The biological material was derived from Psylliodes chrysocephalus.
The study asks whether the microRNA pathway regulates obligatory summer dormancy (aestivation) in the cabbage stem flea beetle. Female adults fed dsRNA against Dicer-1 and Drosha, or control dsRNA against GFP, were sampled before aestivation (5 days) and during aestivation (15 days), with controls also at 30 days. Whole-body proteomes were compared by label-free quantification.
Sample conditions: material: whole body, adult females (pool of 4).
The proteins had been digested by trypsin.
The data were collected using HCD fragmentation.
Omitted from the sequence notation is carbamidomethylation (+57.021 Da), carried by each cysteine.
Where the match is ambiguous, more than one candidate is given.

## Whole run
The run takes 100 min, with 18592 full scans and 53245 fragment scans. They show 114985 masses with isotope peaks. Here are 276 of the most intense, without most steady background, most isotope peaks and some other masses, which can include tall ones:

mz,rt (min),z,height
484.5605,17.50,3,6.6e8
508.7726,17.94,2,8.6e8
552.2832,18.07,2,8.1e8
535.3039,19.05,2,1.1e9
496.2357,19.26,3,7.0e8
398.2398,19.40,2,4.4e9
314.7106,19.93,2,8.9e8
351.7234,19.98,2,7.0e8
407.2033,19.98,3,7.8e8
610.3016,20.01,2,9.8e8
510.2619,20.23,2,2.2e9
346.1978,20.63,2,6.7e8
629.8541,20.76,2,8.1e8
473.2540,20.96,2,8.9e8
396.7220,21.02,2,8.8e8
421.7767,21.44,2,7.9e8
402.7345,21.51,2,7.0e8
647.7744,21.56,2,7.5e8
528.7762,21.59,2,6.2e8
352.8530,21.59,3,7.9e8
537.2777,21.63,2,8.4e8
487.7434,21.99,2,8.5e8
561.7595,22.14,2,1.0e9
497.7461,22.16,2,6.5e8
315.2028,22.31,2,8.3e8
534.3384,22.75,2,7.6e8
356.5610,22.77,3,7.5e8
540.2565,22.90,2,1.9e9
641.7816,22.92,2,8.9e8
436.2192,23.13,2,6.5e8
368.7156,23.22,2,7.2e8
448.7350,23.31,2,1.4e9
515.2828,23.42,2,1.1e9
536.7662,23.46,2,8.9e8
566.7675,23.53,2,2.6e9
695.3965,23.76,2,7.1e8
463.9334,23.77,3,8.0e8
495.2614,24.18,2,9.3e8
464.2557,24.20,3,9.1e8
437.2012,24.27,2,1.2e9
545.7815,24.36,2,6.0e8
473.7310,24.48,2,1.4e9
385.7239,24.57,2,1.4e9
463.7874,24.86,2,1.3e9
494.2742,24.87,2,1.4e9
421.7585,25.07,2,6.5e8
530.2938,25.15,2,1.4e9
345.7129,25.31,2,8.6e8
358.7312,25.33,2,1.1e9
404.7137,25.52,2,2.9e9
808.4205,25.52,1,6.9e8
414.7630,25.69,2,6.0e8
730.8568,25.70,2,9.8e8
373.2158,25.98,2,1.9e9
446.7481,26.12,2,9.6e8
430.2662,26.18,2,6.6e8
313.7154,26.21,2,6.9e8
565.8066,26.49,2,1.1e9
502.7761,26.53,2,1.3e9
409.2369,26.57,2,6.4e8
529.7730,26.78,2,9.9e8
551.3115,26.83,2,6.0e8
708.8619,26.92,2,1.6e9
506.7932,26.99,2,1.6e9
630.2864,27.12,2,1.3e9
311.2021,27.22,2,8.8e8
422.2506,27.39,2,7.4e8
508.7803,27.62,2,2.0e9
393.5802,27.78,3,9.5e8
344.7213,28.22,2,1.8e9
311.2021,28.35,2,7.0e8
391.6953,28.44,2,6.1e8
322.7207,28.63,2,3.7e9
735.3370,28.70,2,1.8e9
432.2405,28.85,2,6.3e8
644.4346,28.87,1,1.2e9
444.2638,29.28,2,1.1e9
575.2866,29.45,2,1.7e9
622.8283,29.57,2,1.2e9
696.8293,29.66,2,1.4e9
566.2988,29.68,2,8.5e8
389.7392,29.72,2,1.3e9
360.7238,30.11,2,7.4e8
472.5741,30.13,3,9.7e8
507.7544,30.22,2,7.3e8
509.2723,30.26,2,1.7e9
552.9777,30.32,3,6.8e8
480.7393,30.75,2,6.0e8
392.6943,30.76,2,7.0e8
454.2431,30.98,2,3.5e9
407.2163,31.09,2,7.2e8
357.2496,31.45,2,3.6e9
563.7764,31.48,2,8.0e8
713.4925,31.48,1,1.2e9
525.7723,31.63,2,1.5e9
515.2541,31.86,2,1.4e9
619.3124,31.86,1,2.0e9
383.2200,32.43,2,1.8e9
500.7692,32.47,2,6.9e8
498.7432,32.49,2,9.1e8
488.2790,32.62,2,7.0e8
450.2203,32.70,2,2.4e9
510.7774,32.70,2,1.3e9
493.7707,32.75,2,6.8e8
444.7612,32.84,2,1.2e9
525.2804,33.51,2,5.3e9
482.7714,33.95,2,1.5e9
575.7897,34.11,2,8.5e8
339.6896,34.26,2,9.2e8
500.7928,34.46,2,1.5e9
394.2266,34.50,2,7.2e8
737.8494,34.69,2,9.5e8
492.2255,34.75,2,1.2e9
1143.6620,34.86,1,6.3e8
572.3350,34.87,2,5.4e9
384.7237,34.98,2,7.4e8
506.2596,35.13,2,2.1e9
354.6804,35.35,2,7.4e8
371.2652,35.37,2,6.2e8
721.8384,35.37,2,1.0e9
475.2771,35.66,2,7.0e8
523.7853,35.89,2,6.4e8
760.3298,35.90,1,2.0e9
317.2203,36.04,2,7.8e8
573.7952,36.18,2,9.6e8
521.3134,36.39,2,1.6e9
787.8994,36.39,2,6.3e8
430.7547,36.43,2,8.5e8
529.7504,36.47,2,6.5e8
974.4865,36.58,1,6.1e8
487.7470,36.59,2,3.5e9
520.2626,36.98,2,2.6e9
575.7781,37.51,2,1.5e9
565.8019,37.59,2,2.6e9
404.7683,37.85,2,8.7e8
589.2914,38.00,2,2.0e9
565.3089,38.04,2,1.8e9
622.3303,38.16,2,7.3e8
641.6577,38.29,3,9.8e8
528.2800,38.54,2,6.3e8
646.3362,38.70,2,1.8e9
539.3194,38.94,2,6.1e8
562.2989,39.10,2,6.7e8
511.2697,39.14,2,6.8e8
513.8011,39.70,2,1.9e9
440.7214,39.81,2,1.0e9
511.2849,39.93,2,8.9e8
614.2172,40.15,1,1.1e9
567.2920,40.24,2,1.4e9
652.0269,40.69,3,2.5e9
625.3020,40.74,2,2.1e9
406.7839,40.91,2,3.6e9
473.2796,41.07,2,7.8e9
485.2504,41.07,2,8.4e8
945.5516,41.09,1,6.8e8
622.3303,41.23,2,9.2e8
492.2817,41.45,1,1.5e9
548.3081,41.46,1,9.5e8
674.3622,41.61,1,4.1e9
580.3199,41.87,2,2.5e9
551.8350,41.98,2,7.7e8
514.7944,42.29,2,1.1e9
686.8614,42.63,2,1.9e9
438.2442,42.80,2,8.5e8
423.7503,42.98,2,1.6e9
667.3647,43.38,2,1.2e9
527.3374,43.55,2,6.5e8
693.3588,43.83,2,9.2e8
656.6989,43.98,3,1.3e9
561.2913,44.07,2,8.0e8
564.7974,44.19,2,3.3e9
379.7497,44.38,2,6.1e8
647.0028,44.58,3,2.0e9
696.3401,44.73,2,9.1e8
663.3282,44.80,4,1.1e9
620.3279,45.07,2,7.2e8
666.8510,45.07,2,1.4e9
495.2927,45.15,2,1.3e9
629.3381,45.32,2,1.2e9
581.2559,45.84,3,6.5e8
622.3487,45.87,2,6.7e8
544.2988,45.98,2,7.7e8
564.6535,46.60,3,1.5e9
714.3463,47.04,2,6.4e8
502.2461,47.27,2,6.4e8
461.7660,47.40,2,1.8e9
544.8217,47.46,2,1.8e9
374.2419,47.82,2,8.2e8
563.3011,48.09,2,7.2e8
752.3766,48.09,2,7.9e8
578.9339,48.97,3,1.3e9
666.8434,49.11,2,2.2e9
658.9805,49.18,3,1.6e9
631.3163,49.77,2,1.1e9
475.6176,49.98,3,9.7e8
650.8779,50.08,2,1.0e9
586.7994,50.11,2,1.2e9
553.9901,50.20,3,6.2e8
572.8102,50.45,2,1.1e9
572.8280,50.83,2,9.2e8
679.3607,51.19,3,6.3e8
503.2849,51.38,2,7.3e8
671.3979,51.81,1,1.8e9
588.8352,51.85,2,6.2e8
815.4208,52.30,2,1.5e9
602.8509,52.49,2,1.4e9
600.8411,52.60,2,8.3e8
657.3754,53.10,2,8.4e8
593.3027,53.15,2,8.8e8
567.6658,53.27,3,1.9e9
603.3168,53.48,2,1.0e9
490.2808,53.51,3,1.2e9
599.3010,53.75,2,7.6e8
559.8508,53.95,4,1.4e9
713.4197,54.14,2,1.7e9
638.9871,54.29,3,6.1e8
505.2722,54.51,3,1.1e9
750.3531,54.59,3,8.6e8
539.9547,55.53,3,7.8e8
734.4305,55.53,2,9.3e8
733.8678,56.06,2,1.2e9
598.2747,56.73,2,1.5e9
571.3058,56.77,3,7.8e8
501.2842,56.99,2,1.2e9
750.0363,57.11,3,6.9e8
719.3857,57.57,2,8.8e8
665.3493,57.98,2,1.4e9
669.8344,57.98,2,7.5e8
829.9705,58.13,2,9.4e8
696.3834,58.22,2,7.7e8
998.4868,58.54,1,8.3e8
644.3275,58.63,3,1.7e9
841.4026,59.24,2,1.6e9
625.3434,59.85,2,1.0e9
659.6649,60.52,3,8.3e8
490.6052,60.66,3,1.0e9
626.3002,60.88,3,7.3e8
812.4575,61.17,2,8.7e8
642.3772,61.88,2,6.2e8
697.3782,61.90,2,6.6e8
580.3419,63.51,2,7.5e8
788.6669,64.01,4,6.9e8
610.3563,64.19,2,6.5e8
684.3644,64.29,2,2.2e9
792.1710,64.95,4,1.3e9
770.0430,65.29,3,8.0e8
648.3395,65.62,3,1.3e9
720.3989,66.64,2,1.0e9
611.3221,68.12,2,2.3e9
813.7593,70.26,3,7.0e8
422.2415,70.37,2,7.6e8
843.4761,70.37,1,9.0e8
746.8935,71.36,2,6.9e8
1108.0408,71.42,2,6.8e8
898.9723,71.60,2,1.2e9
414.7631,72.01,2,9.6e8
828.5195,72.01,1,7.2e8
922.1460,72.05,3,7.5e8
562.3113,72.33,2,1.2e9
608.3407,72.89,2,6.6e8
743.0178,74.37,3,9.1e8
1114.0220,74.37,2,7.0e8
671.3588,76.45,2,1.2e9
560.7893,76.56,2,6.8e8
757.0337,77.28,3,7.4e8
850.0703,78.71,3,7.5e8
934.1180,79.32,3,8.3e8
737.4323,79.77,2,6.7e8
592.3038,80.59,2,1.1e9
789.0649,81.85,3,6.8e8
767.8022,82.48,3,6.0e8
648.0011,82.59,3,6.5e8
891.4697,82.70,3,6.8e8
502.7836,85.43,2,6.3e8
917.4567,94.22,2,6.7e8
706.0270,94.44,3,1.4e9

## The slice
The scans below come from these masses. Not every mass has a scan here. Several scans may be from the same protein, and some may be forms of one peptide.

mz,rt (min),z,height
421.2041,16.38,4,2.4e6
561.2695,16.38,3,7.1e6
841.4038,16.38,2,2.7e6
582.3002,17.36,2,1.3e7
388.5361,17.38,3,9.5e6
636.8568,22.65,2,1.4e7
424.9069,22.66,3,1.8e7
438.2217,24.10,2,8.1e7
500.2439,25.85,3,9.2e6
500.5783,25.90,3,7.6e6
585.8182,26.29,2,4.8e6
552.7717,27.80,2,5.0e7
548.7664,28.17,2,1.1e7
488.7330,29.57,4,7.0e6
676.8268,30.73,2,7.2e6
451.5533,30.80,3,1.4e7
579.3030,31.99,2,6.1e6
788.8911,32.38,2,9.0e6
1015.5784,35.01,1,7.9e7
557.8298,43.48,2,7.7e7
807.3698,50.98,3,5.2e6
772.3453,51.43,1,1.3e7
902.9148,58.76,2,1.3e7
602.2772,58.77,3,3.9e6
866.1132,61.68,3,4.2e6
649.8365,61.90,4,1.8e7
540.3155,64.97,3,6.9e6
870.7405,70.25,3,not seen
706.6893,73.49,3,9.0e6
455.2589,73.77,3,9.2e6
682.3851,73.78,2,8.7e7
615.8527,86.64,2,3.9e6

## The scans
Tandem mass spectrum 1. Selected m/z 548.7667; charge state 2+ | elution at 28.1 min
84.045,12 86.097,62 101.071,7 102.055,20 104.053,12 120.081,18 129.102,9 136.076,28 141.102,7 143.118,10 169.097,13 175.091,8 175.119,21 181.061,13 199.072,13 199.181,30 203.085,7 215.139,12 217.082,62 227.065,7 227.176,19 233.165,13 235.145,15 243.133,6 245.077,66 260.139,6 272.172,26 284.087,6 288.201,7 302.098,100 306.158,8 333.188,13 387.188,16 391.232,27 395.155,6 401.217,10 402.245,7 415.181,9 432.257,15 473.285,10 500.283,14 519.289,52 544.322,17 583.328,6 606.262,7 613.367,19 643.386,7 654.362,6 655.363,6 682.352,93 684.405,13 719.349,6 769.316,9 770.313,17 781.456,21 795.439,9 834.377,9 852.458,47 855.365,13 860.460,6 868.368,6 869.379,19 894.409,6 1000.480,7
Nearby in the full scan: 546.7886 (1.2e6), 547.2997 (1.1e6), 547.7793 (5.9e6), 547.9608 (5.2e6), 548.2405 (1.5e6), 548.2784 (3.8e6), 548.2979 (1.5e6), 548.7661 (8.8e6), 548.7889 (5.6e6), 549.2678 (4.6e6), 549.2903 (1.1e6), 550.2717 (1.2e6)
Shortlist:
1. DEGLYSVSAR 99%
Ion assignments:
84.05  imm. E-H2O
86.10  imm. L/I
102.06  imm. E
136.08  imm. Y
175.12  y1
217.08  a2
227.07  b2-H2O
245.08  b2
284.09  b3-H2O
302.10  b3
333.19  y3
387.19  a4
415.18  b4
432.26  y4
519.29  y5
682.35  y6
795.44  y7
852.46  y8
Likely interfering peptide: EDAPALVEPR (2+), giving y2 272.17, y3 401.22, y4 500.28, y5 613.37, y6 684.41, y7 781.46

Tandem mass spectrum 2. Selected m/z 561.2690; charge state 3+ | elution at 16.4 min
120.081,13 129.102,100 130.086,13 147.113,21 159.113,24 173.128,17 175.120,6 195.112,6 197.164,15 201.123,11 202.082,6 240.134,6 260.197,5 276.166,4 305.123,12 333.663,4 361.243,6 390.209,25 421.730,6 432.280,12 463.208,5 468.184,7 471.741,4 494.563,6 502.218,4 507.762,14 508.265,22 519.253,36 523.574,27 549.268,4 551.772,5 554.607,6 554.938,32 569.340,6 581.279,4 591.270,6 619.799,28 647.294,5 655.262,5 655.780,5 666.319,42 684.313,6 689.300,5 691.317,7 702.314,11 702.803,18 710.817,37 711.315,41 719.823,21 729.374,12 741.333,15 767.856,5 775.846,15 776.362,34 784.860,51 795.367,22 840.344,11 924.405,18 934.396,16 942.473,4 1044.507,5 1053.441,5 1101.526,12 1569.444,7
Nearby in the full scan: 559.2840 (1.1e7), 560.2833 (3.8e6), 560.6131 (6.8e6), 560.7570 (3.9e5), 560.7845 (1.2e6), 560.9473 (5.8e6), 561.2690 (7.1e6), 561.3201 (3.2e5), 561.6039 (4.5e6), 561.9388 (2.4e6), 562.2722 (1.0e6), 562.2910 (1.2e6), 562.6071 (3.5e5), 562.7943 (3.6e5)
Shortlist:
1. ISNEHGSDICHATLK 99%
Ion assignments:
129.10  y1-H2O
130.09  y1-NH3
147.11  y1
173.13  a2
201.12  b2
260.20  y2
276.17  y5-H2O²⁺
361.24  y3
421.73  y7²⁺
432.28  y4
468.18  SNEH internal
494.56  y13³⁺
523.57  y14³⁺
569.34  y5
581.28  b5
619.80  y11²⁺
684.31  y12²⁺
702.80  b13-H2O²⁺
729.37  y6
741.33  y13²⁺
775.85  y14-H2O²⁺
784.86  y14²⁺
840.34  b8
1044.51  y9
1101.53  y10

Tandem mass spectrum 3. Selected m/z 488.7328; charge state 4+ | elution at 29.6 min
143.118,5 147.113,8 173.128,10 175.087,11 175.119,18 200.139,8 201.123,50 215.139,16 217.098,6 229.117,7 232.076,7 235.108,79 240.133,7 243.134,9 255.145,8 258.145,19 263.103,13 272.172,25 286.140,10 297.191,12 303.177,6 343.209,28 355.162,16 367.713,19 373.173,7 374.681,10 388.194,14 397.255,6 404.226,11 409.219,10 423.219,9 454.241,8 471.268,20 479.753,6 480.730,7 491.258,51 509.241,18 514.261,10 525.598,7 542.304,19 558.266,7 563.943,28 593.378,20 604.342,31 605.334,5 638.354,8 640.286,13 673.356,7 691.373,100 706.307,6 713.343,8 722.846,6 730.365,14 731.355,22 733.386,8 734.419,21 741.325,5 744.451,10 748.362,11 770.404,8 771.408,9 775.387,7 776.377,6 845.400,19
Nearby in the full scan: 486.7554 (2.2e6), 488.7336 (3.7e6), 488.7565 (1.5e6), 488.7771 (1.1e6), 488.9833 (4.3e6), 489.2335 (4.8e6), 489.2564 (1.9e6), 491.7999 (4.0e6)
Shortlist:
1. DFDIERPPHDGMAQAPR 99%
Ion assignments:
175.12  y1
235.11  a2
255.15  y2-NH3
263.10  b2
272.17  y2
343.21  y3
454.24  y4-NH3
471.27  y4
514.26  DIER internal
525.60  y14³⁺
542.30  y5
563.94  y15³⁺
640.29  b11²⁺
713.34  y7-NH3
722.85  y13-NH3²⁺
730.37  y7
731.36  y13²⁺
741.33  b13²⁺
845.40  y8

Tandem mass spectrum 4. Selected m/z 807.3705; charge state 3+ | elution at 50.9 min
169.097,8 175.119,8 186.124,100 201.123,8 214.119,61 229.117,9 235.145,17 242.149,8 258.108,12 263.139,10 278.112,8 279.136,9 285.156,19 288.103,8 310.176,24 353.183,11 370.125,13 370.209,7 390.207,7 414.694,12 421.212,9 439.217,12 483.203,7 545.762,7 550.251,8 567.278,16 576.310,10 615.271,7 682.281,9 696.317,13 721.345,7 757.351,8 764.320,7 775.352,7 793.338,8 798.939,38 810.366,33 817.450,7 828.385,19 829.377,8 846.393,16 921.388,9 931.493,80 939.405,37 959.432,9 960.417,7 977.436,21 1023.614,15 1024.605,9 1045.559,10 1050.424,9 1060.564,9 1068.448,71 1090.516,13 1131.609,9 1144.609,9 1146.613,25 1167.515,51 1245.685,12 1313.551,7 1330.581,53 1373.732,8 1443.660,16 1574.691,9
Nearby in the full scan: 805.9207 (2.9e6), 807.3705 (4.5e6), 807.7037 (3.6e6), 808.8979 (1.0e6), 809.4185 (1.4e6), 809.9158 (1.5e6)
Shortlist:
1. NVAGSTSASAMLYVEENEQEYK 99%
Ion assignments:
186.12  a2
201.12  VE-CO internal
214.12  b2
229.12  VE internal
235.15  YV-CO internal
258.11  EQ internal
263.14  YV internal
285.16  b3
310.18  y2
421.21  y3-H2O
439.22  y3
550.25  y4-NH3
567.28  y4
696.32  y5
757.35  b9-H2O
775.35  b9
793.34  y6-NH3
810.37  y6
828.39  b10-H2O
829.38  b10-NH3
846.39  b10
921.39  y7-H2O
939.41  y7
959.43  b11-H2O
960.42  b11-NH3
977.44  b11
1068.45  y8
1090.52  b12
1167.52  y9
1313.55  y10-NH3
1330.58  y10
1443.66  y11
1574.69  y12

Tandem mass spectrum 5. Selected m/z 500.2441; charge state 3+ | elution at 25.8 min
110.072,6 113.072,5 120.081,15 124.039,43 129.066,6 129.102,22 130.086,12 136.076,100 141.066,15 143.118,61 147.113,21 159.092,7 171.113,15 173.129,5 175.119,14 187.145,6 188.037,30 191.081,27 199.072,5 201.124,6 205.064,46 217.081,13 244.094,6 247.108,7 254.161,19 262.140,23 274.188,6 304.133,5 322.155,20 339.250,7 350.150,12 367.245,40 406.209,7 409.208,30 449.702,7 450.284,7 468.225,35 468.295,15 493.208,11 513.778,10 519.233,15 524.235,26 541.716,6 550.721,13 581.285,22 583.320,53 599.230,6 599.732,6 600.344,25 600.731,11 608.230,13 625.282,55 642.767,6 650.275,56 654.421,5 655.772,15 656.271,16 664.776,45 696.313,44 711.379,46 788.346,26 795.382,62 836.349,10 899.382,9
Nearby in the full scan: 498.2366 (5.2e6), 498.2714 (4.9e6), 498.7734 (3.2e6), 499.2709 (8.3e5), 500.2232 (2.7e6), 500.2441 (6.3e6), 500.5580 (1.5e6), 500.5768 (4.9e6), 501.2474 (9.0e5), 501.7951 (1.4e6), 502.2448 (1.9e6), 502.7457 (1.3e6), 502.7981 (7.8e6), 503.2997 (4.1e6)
Shortlist:
1. RPITDQYTDFDK 99%
Ion assignments:
120.08  imm. F
129.10  y1-H2O
130.09  y1-NH3
136.08  imm. Y
147.11  y1
175.12  b3-H2O²⁺
254.16  b2
262.14  y2
339.25  a3
367.25  b3
409.21  y3
449.70  y7-H2O²⁺
450.28  b4-H2O
468.30  b4
524.24  y4
583.32  b5
625.28  y5
711.38  b6
788.35  y6
899.38  y7-NH3

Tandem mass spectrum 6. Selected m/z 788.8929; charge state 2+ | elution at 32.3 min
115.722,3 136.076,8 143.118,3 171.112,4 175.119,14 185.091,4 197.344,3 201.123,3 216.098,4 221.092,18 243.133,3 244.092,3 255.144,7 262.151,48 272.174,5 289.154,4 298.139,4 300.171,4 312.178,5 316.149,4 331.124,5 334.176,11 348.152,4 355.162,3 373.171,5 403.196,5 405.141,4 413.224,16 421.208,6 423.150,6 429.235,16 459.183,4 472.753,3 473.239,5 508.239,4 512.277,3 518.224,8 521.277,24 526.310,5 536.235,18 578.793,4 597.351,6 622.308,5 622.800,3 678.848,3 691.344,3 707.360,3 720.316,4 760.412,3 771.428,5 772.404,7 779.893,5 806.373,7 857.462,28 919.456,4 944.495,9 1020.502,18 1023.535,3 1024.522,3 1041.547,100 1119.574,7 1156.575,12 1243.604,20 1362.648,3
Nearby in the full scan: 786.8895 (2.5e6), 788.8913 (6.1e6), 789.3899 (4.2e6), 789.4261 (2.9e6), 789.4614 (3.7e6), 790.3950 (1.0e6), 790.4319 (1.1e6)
Shortlist:
1. YGISDPSPYAITHR 99%
Ion assignments:
136.08  imm. Y
143.12  GI-CO internal
171.11  GI internal
175.12  y1
185.09  PS internal
201.12  IS internal
221.09  b2
298.14  ISD-H2O internal
312.18  y2
316.15  ISD internal
334.18  b3
373.17  GISD internal
403.20  b4-H2O
413.22  y3
421.21  b4
429.24  y7²⁺
472.75  y8²⁺
508.24  a5
512.28  y9-H2O²⁺
518.22  b5-H2O
521.28  y9²⁺
526.31  y4
536.24  b5
578.79  y10²⁺
597.35  y5
622.31  y11²⁺
678.85  y12²⁺
707.36  y13²⁺
720.32  b7
760.41  y6
779.89  precursor-H2O²⁺
857.46  y7
944.50  y8
1023.54  y9-H2O
1024.52  y9-NH3
1041.55  y9
1156.58  y10
1243.60  y11

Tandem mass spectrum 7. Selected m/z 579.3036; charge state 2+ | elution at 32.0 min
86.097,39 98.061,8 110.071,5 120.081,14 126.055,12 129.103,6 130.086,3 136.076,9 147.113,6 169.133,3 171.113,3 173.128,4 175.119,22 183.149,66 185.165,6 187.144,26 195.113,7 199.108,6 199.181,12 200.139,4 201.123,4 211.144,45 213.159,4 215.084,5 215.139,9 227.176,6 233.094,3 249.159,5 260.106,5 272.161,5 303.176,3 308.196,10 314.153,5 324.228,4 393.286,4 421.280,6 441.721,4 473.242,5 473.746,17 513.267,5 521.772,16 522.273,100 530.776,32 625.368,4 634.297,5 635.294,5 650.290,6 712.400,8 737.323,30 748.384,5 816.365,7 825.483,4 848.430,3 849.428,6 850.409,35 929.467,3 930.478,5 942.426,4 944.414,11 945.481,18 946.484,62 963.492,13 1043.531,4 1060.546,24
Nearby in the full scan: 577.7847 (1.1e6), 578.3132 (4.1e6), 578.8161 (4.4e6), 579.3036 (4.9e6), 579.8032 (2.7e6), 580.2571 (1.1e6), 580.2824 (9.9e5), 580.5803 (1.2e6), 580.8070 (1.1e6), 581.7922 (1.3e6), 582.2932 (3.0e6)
Shortlist:
1. PPIISQMTDR 99%
Ion assignments:
86.10  imm. L/I
173.13  IS-CO internal
175.12  y1
183.15  PI-CO internal
195.11  b2
199.18  II-CO internal
201.12  IS internal
211.14  PI internal
215.08  MT-H2O internal
227.18  II internal
233.09  MT internal
260.11  QM internal
308.20  b3
324.23  PII internal
393.29  a4
421.28  b4
473.24  y8-H2O²⁺
521.77  y9-H2O²⁺
530.78  y9²⁺
650.29  y5
737.32  y6
850.41  y7
945.48  y8-H2O
963.49  y8
1060.55  y9

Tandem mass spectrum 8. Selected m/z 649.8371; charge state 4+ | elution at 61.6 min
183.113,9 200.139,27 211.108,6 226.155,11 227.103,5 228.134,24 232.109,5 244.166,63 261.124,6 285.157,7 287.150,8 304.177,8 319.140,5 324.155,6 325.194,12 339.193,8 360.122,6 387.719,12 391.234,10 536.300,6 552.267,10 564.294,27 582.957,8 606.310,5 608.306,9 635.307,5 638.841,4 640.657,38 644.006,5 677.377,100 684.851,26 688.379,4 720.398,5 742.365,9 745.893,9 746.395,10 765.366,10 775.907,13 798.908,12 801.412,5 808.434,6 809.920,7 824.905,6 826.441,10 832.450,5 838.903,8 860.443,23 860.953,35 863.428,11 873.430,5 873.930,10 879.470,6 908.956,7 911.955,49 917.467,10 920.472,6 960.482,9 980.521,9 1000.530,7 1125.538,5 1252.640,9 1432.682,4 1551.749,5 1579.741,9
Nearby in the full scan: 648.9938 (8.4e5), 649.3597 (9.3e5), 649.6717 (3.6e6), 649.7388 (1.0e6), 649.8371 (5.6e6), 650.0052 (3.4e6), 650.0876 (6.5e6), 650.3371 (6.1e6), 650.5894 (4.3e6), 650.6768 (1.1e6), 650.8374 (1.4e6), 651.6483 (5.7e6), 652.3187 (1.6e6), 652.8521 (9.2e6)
Shortlist:
1. FRPYLPPEIDFRPETSPYFPK 99%
Ion assignments:
226.16  y2-H2O
227.10  PE internal
244.17  y2
261.12  PY internal
287.15  b2-NH3
304.18  b2
324.16  PPE internal
339.19  b5²⁺
387.72  b6²⁺
391.23  y3
536.30  a4
552.27  PPEID internal
564.29  b4
606.31  b10-NH3²⁺
608.31  y15³⁺
640.66  y16³⁺
677.38  b5
684.85  y11²⁺
742.37  y12²⁺
798.91  y13²⁺
863.43  y14²⁺
911.96  y15²⁺
960.48  y16²⁺
1000.53  b8

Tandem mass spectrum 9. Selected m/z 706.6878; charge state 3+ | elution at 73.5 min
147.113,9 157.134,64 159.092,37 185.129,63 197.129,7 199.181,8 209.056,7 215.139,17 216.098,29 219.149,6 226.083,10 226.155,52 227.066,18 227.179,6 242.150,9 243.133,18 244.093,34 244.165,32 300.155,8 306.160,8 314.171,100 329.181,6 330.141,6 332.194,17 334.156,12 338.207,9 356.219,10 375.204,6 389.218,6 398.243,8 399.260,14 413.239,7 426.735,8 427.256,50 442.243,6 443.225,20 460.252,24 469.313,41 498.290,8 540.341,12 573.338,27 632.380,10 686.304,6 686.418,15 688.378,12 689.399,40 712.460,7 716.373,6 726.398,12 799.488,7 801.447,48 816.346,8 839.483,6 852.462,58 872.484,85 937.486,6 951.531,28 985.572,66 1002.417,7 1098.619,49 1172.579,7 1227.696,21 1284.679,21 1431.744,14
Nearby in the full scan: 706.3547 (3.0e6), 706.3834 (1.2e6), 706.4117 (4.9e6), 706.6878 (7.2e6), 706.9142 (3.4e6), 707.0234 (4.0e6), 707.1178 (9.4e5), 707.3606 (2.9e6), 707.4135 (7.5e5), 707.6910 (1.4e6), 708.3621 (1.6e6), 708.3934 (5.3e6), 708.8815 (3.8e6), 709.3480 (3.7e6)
Shortlist:
1. DQNTNLFWFVYGYPKPK via the M+1 peak 99%
Ion assignments:
147.11  y1
159.09  imm. W
216.10  a2
226.08  b2-H2O
226.16  y2-H2O
227.07  b2-NH3
244.09  b2
244.17  y2
329.18  TNL internal
330.14  a3
375.20  NLF internal
389.22  YPK internal
426.74  y7²⁺
443.23  NTNL internal
469.31  y4
632.38  y5
689.40  y6
716.37  y11²⁺
816.35  b7-NH3
852.46  y7
937.49  y15²⁺
951.53  y8
1284.68  y10
1431.74  y11

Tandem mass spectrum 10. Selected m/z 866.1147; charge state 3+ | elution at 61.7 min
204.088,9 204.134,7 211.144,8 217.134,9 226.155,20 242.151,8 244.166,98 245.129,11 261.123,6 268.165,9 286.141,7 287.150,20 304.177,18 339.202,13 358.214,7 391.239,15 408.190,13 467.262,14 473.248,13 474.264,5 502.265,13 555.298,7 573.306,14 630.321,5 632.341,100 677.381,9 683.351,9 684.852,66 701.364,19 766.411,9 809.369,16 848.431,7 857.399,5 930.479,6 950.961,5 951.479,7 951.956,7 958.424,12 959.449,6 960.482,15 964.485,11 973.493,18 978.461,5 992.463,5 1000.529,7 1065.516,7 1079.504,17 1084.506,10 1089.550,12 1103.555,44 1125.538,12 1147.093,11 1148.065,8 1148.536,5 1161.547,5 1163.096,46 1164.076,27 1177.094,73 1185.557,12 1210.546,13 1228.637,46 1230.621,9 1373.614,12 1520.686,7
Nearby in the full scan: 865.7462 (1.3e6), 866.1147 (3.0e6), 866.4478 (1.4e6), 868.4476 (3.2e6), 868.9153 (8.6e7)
The same neutral mass as scan 8, at another charge and at about the same time. The peaks in common include that scan's b2, b5, b8, y2, y3, y11²⁺ and y16²⁺.
Shortlist:
1. FRPYLPPEIDFRPETSPYFPK 90%
Ion assignments:
211.14  LP internal
217.13  FP-CO internal
226.16  y2-H2O
244.17  y2
245.13  FP internal
261.12  PY internal
286.14  TSP internal
287.15  b2-NH3
304.18  b2
391.24  y3
408.19  PYF internal
677.38  b5
684.85  y11²⁺
766.41  b12²⁺
951.48  y16-H2O²⁺
951.96  y16-NH3²⁺
960.48  y16²⁺
964.49  b16-H2O²⁺
973.49  b16²⁺
1000.53  b8
1065.52  y9
1089.55  y18-H2O²⁺
1103.56  b18²⁺
1147.09  y19²⁺
1177.09  b19²⁺
1228.64  b10

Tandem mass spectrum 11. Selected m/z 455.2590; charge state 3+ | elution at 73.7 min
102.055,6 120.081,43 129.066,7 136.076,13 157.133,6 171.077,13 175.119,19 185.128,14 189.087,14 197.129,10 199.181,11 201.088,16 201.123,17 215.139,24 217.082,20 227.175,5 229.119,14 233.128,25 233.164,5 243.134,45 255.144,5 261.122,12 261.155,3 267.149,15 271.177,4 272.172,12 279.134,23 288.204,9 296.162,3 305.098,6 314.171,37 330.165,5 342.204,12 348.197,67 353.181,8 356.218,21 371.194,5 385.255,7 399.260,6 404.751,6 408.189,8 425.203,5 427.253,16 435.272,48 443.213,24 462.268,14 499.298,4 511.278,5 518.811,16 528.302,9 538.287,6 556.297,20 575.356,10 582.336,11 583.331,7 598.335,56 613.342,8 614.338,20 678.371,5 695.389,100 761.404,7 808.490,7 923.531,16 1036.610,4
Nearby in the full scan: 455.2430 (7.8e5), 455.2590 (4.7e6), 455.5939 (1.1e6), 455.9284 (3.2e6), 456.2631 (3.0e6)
Shortlist:
1. LEIAEIPYFIR 99%
Ion assignments:
102.06  imm. E
120.08  imm. F
136.08  imm. Y
157.13  IA-CO internal
175.12  y1
185.13  IA internal
201.09  AE internal
215.14  a2
233.13  PY-CO internal
243.13  b2
261.12  PY internal
271.18  y2-NH3
288.20  y2
296.16  EIA-H2O internal
314.17  EIA internal
348.20  y5²⁺
356.22  b3
399.26  a4
408.19  PYF internal
427.25  b4
435.27  y3
443.21  EIAE internal
528.30  a5
538.29  b5-H2O
556.30  b5
598.34  y4
695.39  y5

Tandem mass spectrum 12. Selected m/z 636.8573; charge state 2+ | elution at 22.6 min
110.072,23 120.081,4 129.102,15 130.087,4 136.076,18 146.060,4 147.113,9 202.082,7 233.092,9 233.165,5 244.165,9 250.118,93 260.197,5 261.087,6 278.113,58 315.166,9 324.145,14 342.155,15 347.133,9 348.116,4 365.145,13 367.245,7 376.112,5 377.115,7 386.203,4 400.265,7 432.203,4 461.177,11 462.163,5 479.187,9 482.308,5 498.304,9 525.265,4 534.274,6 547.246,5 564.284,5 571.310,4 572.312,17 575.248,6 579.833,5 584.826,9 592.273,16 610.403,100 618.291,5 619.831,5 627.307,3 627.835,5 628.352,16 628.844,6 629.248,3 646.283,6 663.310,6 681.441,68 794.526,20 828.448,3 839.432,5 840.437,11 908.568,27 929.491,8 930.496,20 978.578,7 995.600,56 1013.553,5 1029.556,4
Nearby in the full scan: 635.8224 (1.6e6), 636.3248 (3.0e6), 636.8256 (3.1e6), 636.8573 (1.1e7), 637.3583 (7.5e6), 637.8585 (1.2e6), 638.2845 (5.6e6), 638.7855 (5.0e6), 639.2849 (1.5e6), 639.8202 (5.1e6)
Shortlist:
1. NYSNLAPIRPK 99%
Ion assignments:
129.10  y1-H2O
130.09  y1-NH3
136.08  imm. Y
147.11  y1
202.08  SN internal
244.17  y2
250.12  a2
261.09  b2-NH3
278.11  b2
315.17  SNL internal
347.13  b3-H2O
348.12  b3-NH3
365.15  b3
367.25  PIR internal
386.20  SNLA internal
400.27  y3
461.18  b4-H2O
462.16  b4-NH3
479.19  b4
498.30  y9²⁺
575.25  b5-NH3
579.83  y10²⁺
592.27  b5
610.40  y5
646.28  b6-NH3
663.31  b6
681.44  y6
794.53  y7
908.57  y8
978.58  y9-NH3
995.60  y9
1029.56  b9

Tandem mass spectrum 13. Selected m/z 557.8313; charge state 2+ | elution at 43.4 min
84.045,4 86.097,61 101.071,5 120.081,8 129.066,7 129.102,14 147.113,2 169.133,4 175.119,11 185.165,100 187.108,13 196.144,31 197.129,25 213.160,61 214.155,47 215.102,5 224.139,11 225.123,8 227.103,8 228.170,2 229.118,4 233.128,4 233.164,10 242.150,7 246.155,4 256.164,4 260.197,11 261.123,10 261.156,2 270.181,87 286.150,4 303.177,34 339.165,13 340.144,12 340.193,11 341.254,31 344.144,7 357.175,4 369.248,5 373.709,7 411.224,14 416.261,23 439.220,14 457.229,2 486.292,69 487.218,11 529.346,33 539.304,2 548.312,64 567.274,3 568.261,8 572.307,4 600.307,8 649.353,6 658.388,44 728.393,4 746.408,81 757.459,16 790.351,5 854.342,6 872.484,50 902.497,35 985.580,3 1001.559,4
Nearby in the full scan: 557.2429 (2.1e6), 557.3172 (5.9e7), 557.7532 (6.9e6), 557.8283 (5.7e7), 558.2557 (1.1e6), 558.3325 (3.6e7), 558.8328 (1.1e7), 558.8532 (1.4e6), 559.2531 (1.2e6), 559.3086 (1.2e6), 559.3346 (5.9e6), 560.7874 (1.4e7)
Shortlist:
1. IVGVPYPEIK 99%
Ion assignments:
84.05  imm. E-H2O
86.10  imm. L/I
129.10  y1-H2O
147.11  y1
169.13  VP-CO internal
185.17  a2
197.13  VP internal
213.16  b2
227.10  PE internal
233.13  PY-CO internal
256.16  VGV internal
260.20  y2
261.12  PY internal
270.18  b3
341.25  a4
369.25  b4
373.71  y6²⁺
486.29  y4
487.22  PYPE internal
600.31  PYPEI internal
649.35  y5
728.39  y6-H2O
746.41  y6
902.50  y8
1001.56  y9
Likely interfering peptide: QIDVELIGAR (2+), giving y1 175.12, b2 242.15, y2 246.16, y3 303.18, b3 357.18, y4 416.26, y5 529.35, y6 658.39, y7 757.46, y8 872.48

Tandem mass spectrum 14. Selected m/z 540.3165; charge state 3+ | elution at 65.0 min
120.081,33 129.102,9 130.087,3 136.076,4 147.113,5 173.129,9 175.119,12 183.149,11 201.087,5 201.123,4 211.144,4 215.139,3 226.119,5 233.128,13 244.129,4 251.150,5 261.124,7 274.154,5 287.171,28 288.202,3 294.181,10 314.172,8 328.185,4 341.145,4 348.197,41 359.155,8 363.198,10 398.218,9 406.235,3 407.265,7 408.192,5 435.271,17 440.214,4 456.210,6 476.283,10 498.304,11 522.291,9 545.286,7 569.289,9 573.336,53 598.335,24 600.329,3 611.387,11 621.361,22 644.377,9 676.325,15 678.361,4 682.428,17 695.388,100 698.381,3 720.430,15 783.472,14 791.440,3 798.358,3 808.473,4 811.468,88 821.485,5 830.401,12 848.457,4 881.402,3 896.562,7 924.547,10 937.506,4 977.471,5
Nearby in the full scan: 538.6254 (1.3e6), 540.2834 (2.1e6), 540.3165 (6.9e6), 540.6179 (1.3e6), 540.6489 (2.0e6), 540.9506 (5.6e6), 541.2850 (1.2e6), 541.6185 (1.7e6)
Against scan 11, the neutral mass is about 255.17 Da heavier. The peaks in common include that scan's y1, y2, y3, y4, y5 and y5²⁺. Shifted by that mass: that scan's b2 to 498.30 (b4 here), b3 to 611.39 (b5 here), b4 to 682.43 (b6 here), b5 to 811.47 (b7 here).
Shortlist:
1. VRLEIAEIPYFIR 99%
Ion assignments:
120.08  b2-NH3²⁺
136.08  imm. Y
175.12  y1
183.15  IP-CO internal
201.09  AE internal
211.14  IP internal
233.13  PY-CO internal
261.12  PY internal
288.20  y2
314.17  EIA internal
348.20  y5²⁺
406.24  b7²⁺
408.19  PYF internal
435.27  y3
498.30  b4
598.34  y4
611.39  b5
678.36  y5-NH3
682.43  b6
695.39  y5
783.47  a7
791.44  y6-NH3
808.47  y6
811.47  b7
896.56  a8
924.55  b8
937.51  y7

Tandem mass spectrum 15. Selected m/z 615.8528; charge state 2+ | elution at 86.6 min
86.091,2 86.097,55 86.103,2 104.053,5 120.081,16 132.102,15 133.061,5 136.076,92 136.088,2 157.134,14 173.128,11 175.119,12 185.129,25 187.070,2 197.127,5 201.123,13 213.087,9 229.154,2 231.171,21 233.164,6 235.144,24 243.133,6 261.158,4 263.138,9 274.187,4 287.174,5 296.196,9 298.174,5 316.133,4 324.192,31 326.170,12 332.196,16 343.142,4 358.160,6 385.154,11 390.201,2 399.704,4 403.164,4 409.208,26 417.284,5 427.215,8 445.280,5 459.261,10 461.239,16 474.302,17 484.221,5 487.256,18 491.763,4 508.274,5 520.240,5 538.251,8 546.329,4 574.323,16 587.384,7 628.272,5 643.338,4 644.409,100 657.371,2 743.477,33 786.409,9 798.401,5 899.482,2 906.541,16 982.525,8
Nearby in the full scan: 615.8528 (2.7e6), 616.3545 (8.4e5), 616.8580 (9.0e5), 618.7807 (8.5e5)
Shortlist:
1. IAFIEPDITVL 99%
Ion assignments:
86.10  imm. L/I
120.08  imm. F
132.10  y1
157.13  a2
185.13  b2
231.17  y2
326.17  PDI internal
332.20  b3
390.20  FIE internal
417.28  a4
445.28  b4
461.24  AFIE internal
487.26  FIEP internal
546.33  a5
574.32  b5
657.37  y6
786.41  b7
899.48  b8
982.53  b9-H2O

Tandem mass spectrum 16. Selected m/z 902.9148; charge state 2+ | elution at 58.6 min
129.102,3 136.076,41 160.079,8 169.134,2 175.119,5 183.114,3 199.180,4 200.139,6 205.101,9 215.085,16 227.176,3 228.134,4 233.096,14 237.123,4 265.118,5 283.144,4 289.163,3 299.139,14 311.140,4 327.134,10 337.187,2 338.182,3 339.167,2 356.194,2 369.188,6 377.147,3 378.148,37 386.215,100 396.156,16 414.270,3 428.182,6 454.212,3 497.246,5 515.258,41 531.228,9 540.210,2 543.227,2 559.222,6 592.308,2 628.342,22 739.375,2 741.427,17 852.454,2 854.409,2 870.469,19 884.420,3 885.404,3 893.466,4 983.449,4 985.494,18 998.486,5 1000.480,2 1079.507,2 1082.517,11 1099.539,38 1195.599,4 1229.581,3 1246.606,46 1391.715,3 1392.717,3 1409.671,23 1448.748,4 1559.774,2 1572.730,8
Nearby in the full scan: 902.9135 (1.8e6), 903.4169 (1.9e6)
Shortlist:
1. MTYYFNDELIEPGGR 99%
Ion assignments:
136.08  imm. Y
175.12  y1
199.18  LI-CO internal
205.10  a2
215.09  b2-H2O
227.18  LI internal
233.10  b2
237.12  TY-CO internal
265.12  TY internal
283.14  YF-CO internal
289.16  y3
299.14  YY-CO internal
311.14  YF internal
327.13  YY internal
369.19  y4-NH3
377.15  FND internal
378.15  b3-H2O
386.22  y4
396.16  b3
428.18  TYY internal
497.25  y5-H2O
515.26  y5
531.23  a4
540.21  YFND internal
559.22  b4
628.34  y6
741.43  y7
852.45  y8-H2O
870.47  y8
985.49  y9
1082.52  y10-NH3
1099.54  y10
1229.58  y11-NH3
1246.61  y11
1409.67  y12
1572.73  y13

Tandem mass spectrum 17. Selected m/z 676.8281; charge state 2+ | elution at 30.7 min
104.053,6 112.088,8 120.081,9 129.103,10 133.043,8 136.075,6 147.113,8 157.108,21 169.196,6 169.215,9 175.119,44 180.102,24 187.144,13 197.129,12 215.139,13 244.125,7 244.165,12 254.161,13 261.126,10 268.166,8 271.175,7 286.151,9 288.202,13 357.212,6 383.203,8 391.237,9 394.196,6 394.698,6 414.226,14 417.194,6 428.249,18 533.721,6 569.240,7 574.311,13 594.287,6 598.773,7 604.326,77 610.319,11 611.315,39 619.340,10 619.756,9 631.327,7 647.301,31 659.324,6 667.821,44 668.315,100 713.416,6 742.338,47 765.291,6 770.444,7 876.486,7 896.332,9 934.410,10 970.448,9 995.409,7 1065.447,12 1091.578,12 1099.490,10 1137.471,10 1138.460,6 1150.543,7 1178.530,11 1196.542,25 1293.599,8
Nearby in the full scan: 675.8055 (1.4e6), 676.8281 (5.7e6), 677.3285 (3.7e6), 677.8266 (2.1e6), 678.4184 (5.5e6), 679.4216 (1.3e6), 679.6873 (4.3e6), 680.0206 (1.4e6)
Shortlist:
1. RPEIDYCMLR 99%
Ion assignments:
104.05  imm. M
112.09  imm. R-NH3
133.04  imm. C(cam)
136.08  imm. Y
157.11  y1-H2O
175.12  y1
254.16  b2
271.18  y2-NH3
288.20  y2
383.20  b3
594.29  b5-NH3
598.77  y9²⁺
611.32  b5
667.82  precursor-H2O²⁺
668.32  precursor-NH3²⁺
742.34  y5
934.41  b7
970.45  y7
1065.45  b8
1099.49  y8
1150.54  a9
1178.53  b9
1196.54  y9

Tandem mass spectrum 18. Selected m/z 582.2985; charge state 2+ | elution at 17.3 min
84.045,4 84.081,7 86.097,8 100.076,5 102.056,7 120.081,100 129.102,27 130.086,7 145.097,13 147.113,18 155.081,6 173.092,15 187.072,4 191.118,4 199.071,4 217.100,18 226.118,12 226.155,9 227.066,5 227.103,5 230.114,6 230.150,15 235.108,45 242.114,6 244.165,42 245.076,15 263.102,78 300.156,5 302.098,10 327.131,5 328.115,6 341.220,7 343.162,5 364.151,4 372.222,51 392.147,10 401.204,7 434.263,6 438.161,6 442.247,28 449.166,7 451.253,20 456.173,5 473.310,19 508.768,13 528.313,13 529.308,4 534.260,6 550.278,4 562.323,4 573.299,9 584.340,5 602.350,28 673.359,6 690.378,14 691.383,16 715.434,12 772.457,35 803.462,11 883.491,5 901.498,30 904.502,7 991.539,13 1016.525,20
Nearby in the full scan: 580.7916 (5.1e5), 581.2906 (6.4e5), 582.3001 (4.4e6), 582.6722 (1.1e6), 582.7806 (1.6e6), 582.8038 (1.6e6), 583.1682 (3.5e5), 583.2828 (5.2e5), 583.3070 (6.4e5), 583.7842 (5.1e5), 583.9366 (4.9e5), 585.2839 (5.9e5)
Shortlist:
1. FDEGLETKPK 99%
Ion assignments:
84.05  imm. E-H2O
84.08  imm. K-NH3
86.10  imm. L/I
102.06  imm. E
120.08  imm. F
129.10  y1-H2O
130.09  y1-NH3
147.11  y1
187.07  EG internal
226.16  y2-H2O
227.07  DE-H2O internal
230.15  TK internal
235.11  a2
244.17  y2
245.08  DE internal
263.10  b2
300.16  EGL internal
302.10  DEG internal
364.15  a3
392.15  b3
401.20  GLET internal
442.25  y8-H2O²⁺
449.17  b4
451.25  y8²⁺
473.31  y4
508.77  y9²⁺
573.30  precursor-H2O²⁺
584.34  y5-H2O
602.35  y5
715.43  y6
772.46  y7
883.49  y8-H2O
901.50  y8
1016.53  y9

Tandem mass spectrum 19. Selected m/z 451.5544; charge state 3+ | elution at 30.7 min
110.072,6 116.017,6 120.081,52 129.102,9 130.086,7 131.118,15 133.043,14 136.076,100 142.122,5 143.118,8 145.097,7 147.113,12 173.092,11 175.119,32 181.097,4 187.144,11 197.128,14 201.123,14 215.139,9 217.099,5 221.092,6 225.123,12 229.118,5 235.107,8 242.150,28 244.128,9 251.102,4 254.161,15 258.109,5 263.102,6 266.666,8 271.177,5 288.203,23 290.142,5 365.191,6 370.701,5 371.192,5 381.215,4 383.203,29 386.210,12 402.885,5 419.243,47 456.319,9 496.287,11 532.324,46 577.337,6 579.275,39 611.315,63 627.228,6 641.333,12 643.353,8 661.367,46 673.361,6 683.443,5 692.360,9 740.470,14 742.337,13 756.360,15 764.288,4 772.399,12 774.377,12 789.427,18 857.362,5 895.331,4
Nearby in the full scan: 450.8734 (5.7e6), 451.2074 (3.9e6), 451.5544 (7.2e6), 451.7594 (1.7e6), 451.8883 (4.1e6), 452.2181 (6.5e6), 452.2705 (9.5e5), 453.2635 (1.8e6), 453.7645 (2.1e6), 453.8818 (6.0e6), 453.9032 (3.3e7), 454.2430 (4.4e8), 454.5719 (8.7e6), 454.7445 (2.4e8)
Same neutral mass as scan 17, at another charge and at about the same time. The peaks in common include scan 17's b2, b3, b5, y1, y2 and y5.
Shortlist:
1. RPEIDYCMLR 99%
Ion assignments:
133.04  imm. C(cam)
136.08  imm. Y
175.12  y1
201.12  ID-CO internal
229.12  ID internal
254.16  b2
271.18  y2-NH3
288.20  y2
290.14  y4²⁺
365.19  b3-H2O
383.20  b3
419.24  y3
496.29  b4
579.28  y4
611.32  b5
742.34  y5
756.36  b6-H2O
774.38  b6
857.36  y6
Likely interfering peptide: IQEPLFR (2+), giving b2 242.15, b3 371.19, y4 532.32, y5 661.37, y6 789.43

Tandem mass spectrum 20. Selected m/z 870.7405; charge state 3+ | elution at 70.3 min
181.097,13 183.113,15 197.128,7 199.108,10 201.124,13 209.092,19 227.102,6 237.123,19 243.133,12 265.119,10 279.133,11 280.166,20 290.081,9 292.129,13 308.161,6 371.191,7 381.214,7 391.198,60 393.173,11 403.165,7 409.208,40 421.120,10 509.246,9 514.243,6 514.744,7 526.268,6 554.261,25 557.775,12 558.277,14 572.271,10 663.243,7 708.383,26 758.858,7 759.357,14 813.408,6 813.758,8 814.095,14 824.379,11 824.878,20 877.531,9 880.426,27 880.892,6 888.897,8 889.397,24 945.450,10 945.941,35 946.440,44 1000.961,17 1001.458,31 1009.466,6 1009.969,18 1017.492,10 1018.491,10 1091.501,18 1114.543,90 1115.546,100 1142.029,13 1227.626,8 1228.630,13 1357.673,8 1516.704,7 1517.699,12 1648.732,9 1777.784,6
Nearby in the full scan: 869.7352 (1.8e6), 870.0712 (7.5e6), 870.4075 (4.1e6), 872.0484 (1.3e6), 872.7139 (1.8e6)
Shortlist:
1. EPVTYQLEMCELPHGDWFTVR via the M+3 peak 95%
2. EPVTYQ[Deamidated]LEMCELPHGDWFTVR via the M+2 peak 5%
The 1 Da shift has two readings: isotope or deamidation.
Ion assignments for the leading candidate:
199.11  a2
209.09  b2-H2O
227.10  b2
308.16  b3-H2O
371.19  QLE internal
403.17  CEL internal
409.21  b4-H2O
421.12  EMC internal
509.25  y8²⁺
557.78  y9²⁺
558.28  y9²⁺ 13C
572.27  b5-H2O
708.38  y5
758.86  y12²⁺
759.36  y12²⁺ 13C
813.41  b7-H2O
824.38  y13²⁺
824.88  y13²⁺ 13C
880.43  y7
888.90  y14²⁺
889.40  y14²⁺ 13C
1000.96  y16-NH3²⁺
1001.46  y16-NH3²⁺ 13C
1009.47  y16²⁺
1009.97  y16²⁺ 13C
1017.49  y8
1018.49  y8 13C
1091.50  b9
1114.54  y9
1115.55  y9 13C
1227.63  y10
1228.63  y10 13C
1516.70  y12
1517.70  y12 13C

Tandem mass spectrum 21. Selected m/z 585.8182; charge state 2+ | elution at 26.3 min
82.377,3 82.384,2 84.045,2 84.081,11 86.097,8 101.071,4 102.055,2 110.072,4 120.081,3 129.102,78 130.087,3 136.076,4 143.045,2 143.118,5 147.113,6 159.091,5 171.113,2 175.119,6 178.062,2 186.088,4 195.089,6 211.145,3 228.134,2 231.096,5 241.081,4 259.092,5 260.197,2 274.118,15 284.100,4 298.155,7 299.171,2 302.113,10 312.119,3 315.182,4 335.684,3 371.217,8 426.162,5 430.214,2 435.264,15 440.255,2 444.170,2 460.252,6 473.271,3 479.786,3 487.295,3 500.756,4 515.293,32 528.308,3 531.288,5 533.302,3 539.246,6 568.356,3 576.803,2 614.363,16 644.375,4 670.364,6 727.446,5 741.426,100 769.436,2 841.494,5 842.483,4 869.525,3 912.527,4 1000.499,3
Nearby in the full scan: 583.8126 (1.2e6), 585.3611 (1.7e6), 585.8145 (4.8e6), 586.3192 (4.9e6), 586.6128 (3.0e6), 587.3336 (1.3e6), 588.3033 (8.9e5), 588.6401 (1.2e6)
Shortlist:
1. DWKPLAPSTR 99%
Ion assignments:
84.08  imm. K-NH3
86.10  imm. L/I
159.09  imm. W
175.12  y1
274.12  a2
284.10  b2-H2O
302.11  b2
371.22  y7²⁺
430.21  b3
435.26  y8²⁺
460.25  y4
528.31  y9²⁺
531.29  y5
644.38  y6
741.43  y7
869.53  y8

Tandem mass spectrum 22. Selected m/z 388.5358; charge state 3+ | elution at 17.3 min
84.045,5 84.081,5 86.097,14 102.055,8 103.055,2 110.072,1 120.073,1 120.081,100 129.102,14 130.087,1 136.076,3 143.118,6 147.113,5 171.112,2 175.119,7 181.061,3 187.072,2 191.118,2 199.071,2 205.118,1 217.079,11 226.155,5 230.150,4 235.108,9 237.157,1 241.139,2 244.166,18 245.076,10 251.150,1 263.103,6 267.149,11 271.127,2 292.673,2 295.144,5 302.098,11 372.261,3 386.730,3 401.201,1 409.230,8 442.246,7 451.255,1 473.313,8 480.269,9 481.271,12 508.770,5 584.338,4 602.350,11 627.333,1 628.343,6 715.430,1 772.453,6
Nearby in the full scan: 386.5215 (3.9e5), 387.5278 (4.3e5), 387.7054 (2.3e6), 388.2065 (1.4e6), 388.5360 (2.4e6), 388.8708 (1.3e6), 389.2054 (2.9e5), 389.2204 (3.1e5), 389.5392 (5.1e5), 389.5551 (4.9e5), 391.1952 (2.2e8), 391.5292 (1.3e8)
The same neutral mass as scan 18, in a different charge state and at about the same time. Recurring here: that scan's y1, y2, y4, y5, y6, y7, y8²⁺ and y9²⁺.
Shortlist:
1. FDEGLETKPK 99%
Ion assignments:
84.05  imm. E-H2O
84.08  imm. K-NH3
86.10  imm. L/I
102.06  imm. E
120.08  imm. F
129.10  y1-H2O
130.09  y1-NH3
143.12  GL-CO internal
147.11  y1
171.11  GL internal
187.07  EG internal
226.16  y2-H2O
230.15  TK internal
235.11  a2
237.16  y4²⁺
244.17  y2
245.08  DE internal
263.10  b2
292.67  y5-H2O²⁺
302.10  DEG internal
372.26  y3
386.73  y7²⁺
401.20  GLET internal
442.25  y8-H2O²⁺
451.26  y8²⁺
473.31  y4
508.77  y9²⁺
584.34  y5-H2O
602.35  y5
715.43  y6
772.45  y7

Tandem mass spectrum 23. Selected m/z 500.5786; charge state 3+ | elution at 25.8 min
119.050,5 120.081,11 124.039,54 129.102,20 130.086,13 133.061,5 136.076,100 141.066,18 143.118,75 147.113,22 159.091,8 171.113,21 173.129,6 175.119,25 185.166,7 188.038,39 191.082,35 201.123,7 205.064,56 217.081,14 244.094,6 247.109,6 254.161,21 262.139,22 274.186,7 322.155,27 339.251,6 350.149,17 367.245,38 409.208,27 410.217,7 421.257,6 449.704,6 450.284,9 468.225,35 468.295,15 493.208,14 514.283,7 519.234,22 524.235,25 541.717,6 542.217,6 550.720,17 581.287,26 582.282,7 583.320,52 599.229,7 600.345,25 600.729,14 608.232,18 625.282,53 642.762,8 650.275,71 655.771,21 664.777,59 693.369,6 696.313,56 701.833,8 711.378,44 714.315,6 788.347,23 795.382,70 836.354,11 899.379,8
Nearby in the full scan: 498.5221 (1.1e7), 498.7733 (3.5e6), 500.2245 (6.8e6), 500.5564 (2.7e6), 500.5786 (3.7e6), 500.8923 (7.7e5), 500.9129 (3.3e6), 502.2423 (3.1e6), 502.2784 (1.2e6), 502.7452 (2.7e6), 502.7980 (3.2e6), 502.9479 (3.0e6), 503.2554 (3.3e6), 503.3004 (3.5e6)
Shortlist:
1. RPITDQYTDFDK via the M+1 peak 99%
Ion assignments:
120.08  imm. F
129.10  y1-H2O
130.09  y1-NH3
136.08  imm. Y
147.11  y1
175.12  b3-H2O²⁺
254.16  b2
262.14  y2
339.25  a3
367.25  b3
409.21  y3
449.70  y7-H2O²⁺
450.28  b4-H2O
468.30  b4
524.24  y4
583.32  b5
625.28  y5
693.37  b6-H2O
711.38  b6
788.35  y6
899.38  y7-NH3

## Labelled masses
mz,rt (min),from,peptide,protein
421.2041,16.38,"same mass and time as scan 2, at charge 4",ISNEHGSDICHATLK,Obscurin (A0A9P0GFX6)
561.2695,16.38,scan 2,ISNEHGSDICHATLK,Obscurin (A0A9P0GFX6)
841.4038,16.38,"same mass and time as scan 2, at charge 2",ISNEHGSDICHATLK,Obscurin (A0A9P0GFX6)
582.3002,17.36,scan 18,FDEGLETKPK,Obscurin (A0A9P0GFX6)
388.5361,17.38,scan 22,FDEGLETKPK,Obscurin (A0A9P0GFX6)
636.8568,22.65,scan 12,NYSNLAPIRPK,Obscurin (A0A9P0GFX6)
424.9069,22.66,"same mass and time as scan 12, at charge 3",NYSNLAPIRPK,Obscurin (A0A9P0GFX6)
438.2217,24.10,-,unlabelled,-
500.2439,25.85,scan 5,RPITDQYTDFDK,Obscurin (A0A9P0GFX6)
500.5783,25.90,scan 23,RPITDQYTDFDK via the M+1 peak,Obscurin (A0A9P0GFX6)
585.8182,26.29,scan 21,DWKPLAPSTR,Obscurin (A0A9P0GFX6)
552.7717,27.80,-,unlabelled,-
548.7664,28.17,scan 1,DEGLYSVSAR,Obscurin (A0A9P0GFX6)
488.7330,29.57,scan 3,DFDIERPPHDGMAQAPR,Obscurin (A0A9P0GFX6)
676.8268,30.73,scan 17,RPEIDYCMLR,Obscurin (A0A9P0GFX6)
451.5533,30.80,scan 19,RPEIDYCMLR,Obscurin (A0A9P0GFX6)
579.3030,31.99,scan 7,PPIISQMTDR,Obscurin (A0A9P0GFX6)
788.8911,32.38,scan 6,YGISDPSPYAITHR,Obscurin (A0A9P0GFX6)
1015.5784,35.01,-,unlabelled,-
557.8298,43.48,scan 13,IVGVPYPEIK,Obscurin (A0A9P0GFX6)
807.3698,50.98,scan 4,NVAGSTSASAMLYVEENEQEYK,Obscurin (A0A9P0GFX6)
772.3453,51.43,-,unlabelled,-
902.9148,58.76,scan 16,MTYYFNDELIEPGGR,Obscurin (A0A9P0GFX6)
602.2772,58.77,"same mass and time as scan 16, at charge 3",MTYYFNDELIEPGGR,Obscurin (A0A9P0GFX6)
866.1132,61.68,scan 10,FRPYLPPEIDFRPETSPYFPK,Obscurin (A0A9P0GFX6)
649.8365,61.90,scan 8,FRPYLPPEIDFRPETSPYFPK,Obscurin (A0A9P0GFX6)
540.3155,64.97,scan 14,VRLEIAEIPYFIR,Obscurin (A0A9P0GFX6)
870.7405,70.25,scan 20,EPVTYQLEMCELPHGDWFTVR via the M+3 peak,Obscurin (A0A9P0GFX6)
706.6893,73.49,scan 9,DQNTNLFWFVYGYPKPK via the M+1 peak,Obscurin (A0A9P0GFX6)
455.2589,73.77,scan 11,LEIAEIPYFIR,Obscurin (A0A9P0GFX6)
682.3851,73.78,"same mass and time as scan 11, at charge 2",LEIAEIPYFIR,Obscurin (A0A9P0GFX6)
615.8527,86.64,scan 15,IAFIEPDITVL,Obscurin (A0A9P0GFX6)

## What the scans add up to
- Scans 1, 2, 3, 4, 5, 6, 7, 8, 9, 10, 11, 12, 13, 14, 15, 16, 17, 18, 19, 20, 21, 22 and 23: 19 peptides of Obscurin (PSYICH_LOCUS8494, A0A9P0GFX6). These scans cover residues 3014-3050, 3063-3072, 3088-3108, 3137-3150, 3160-3197, 3211-3242, 3283-3305, 3314-3323, 3327-3336, 3339-3349, 3358-3389 and 3392-3402 of its 4436 residues.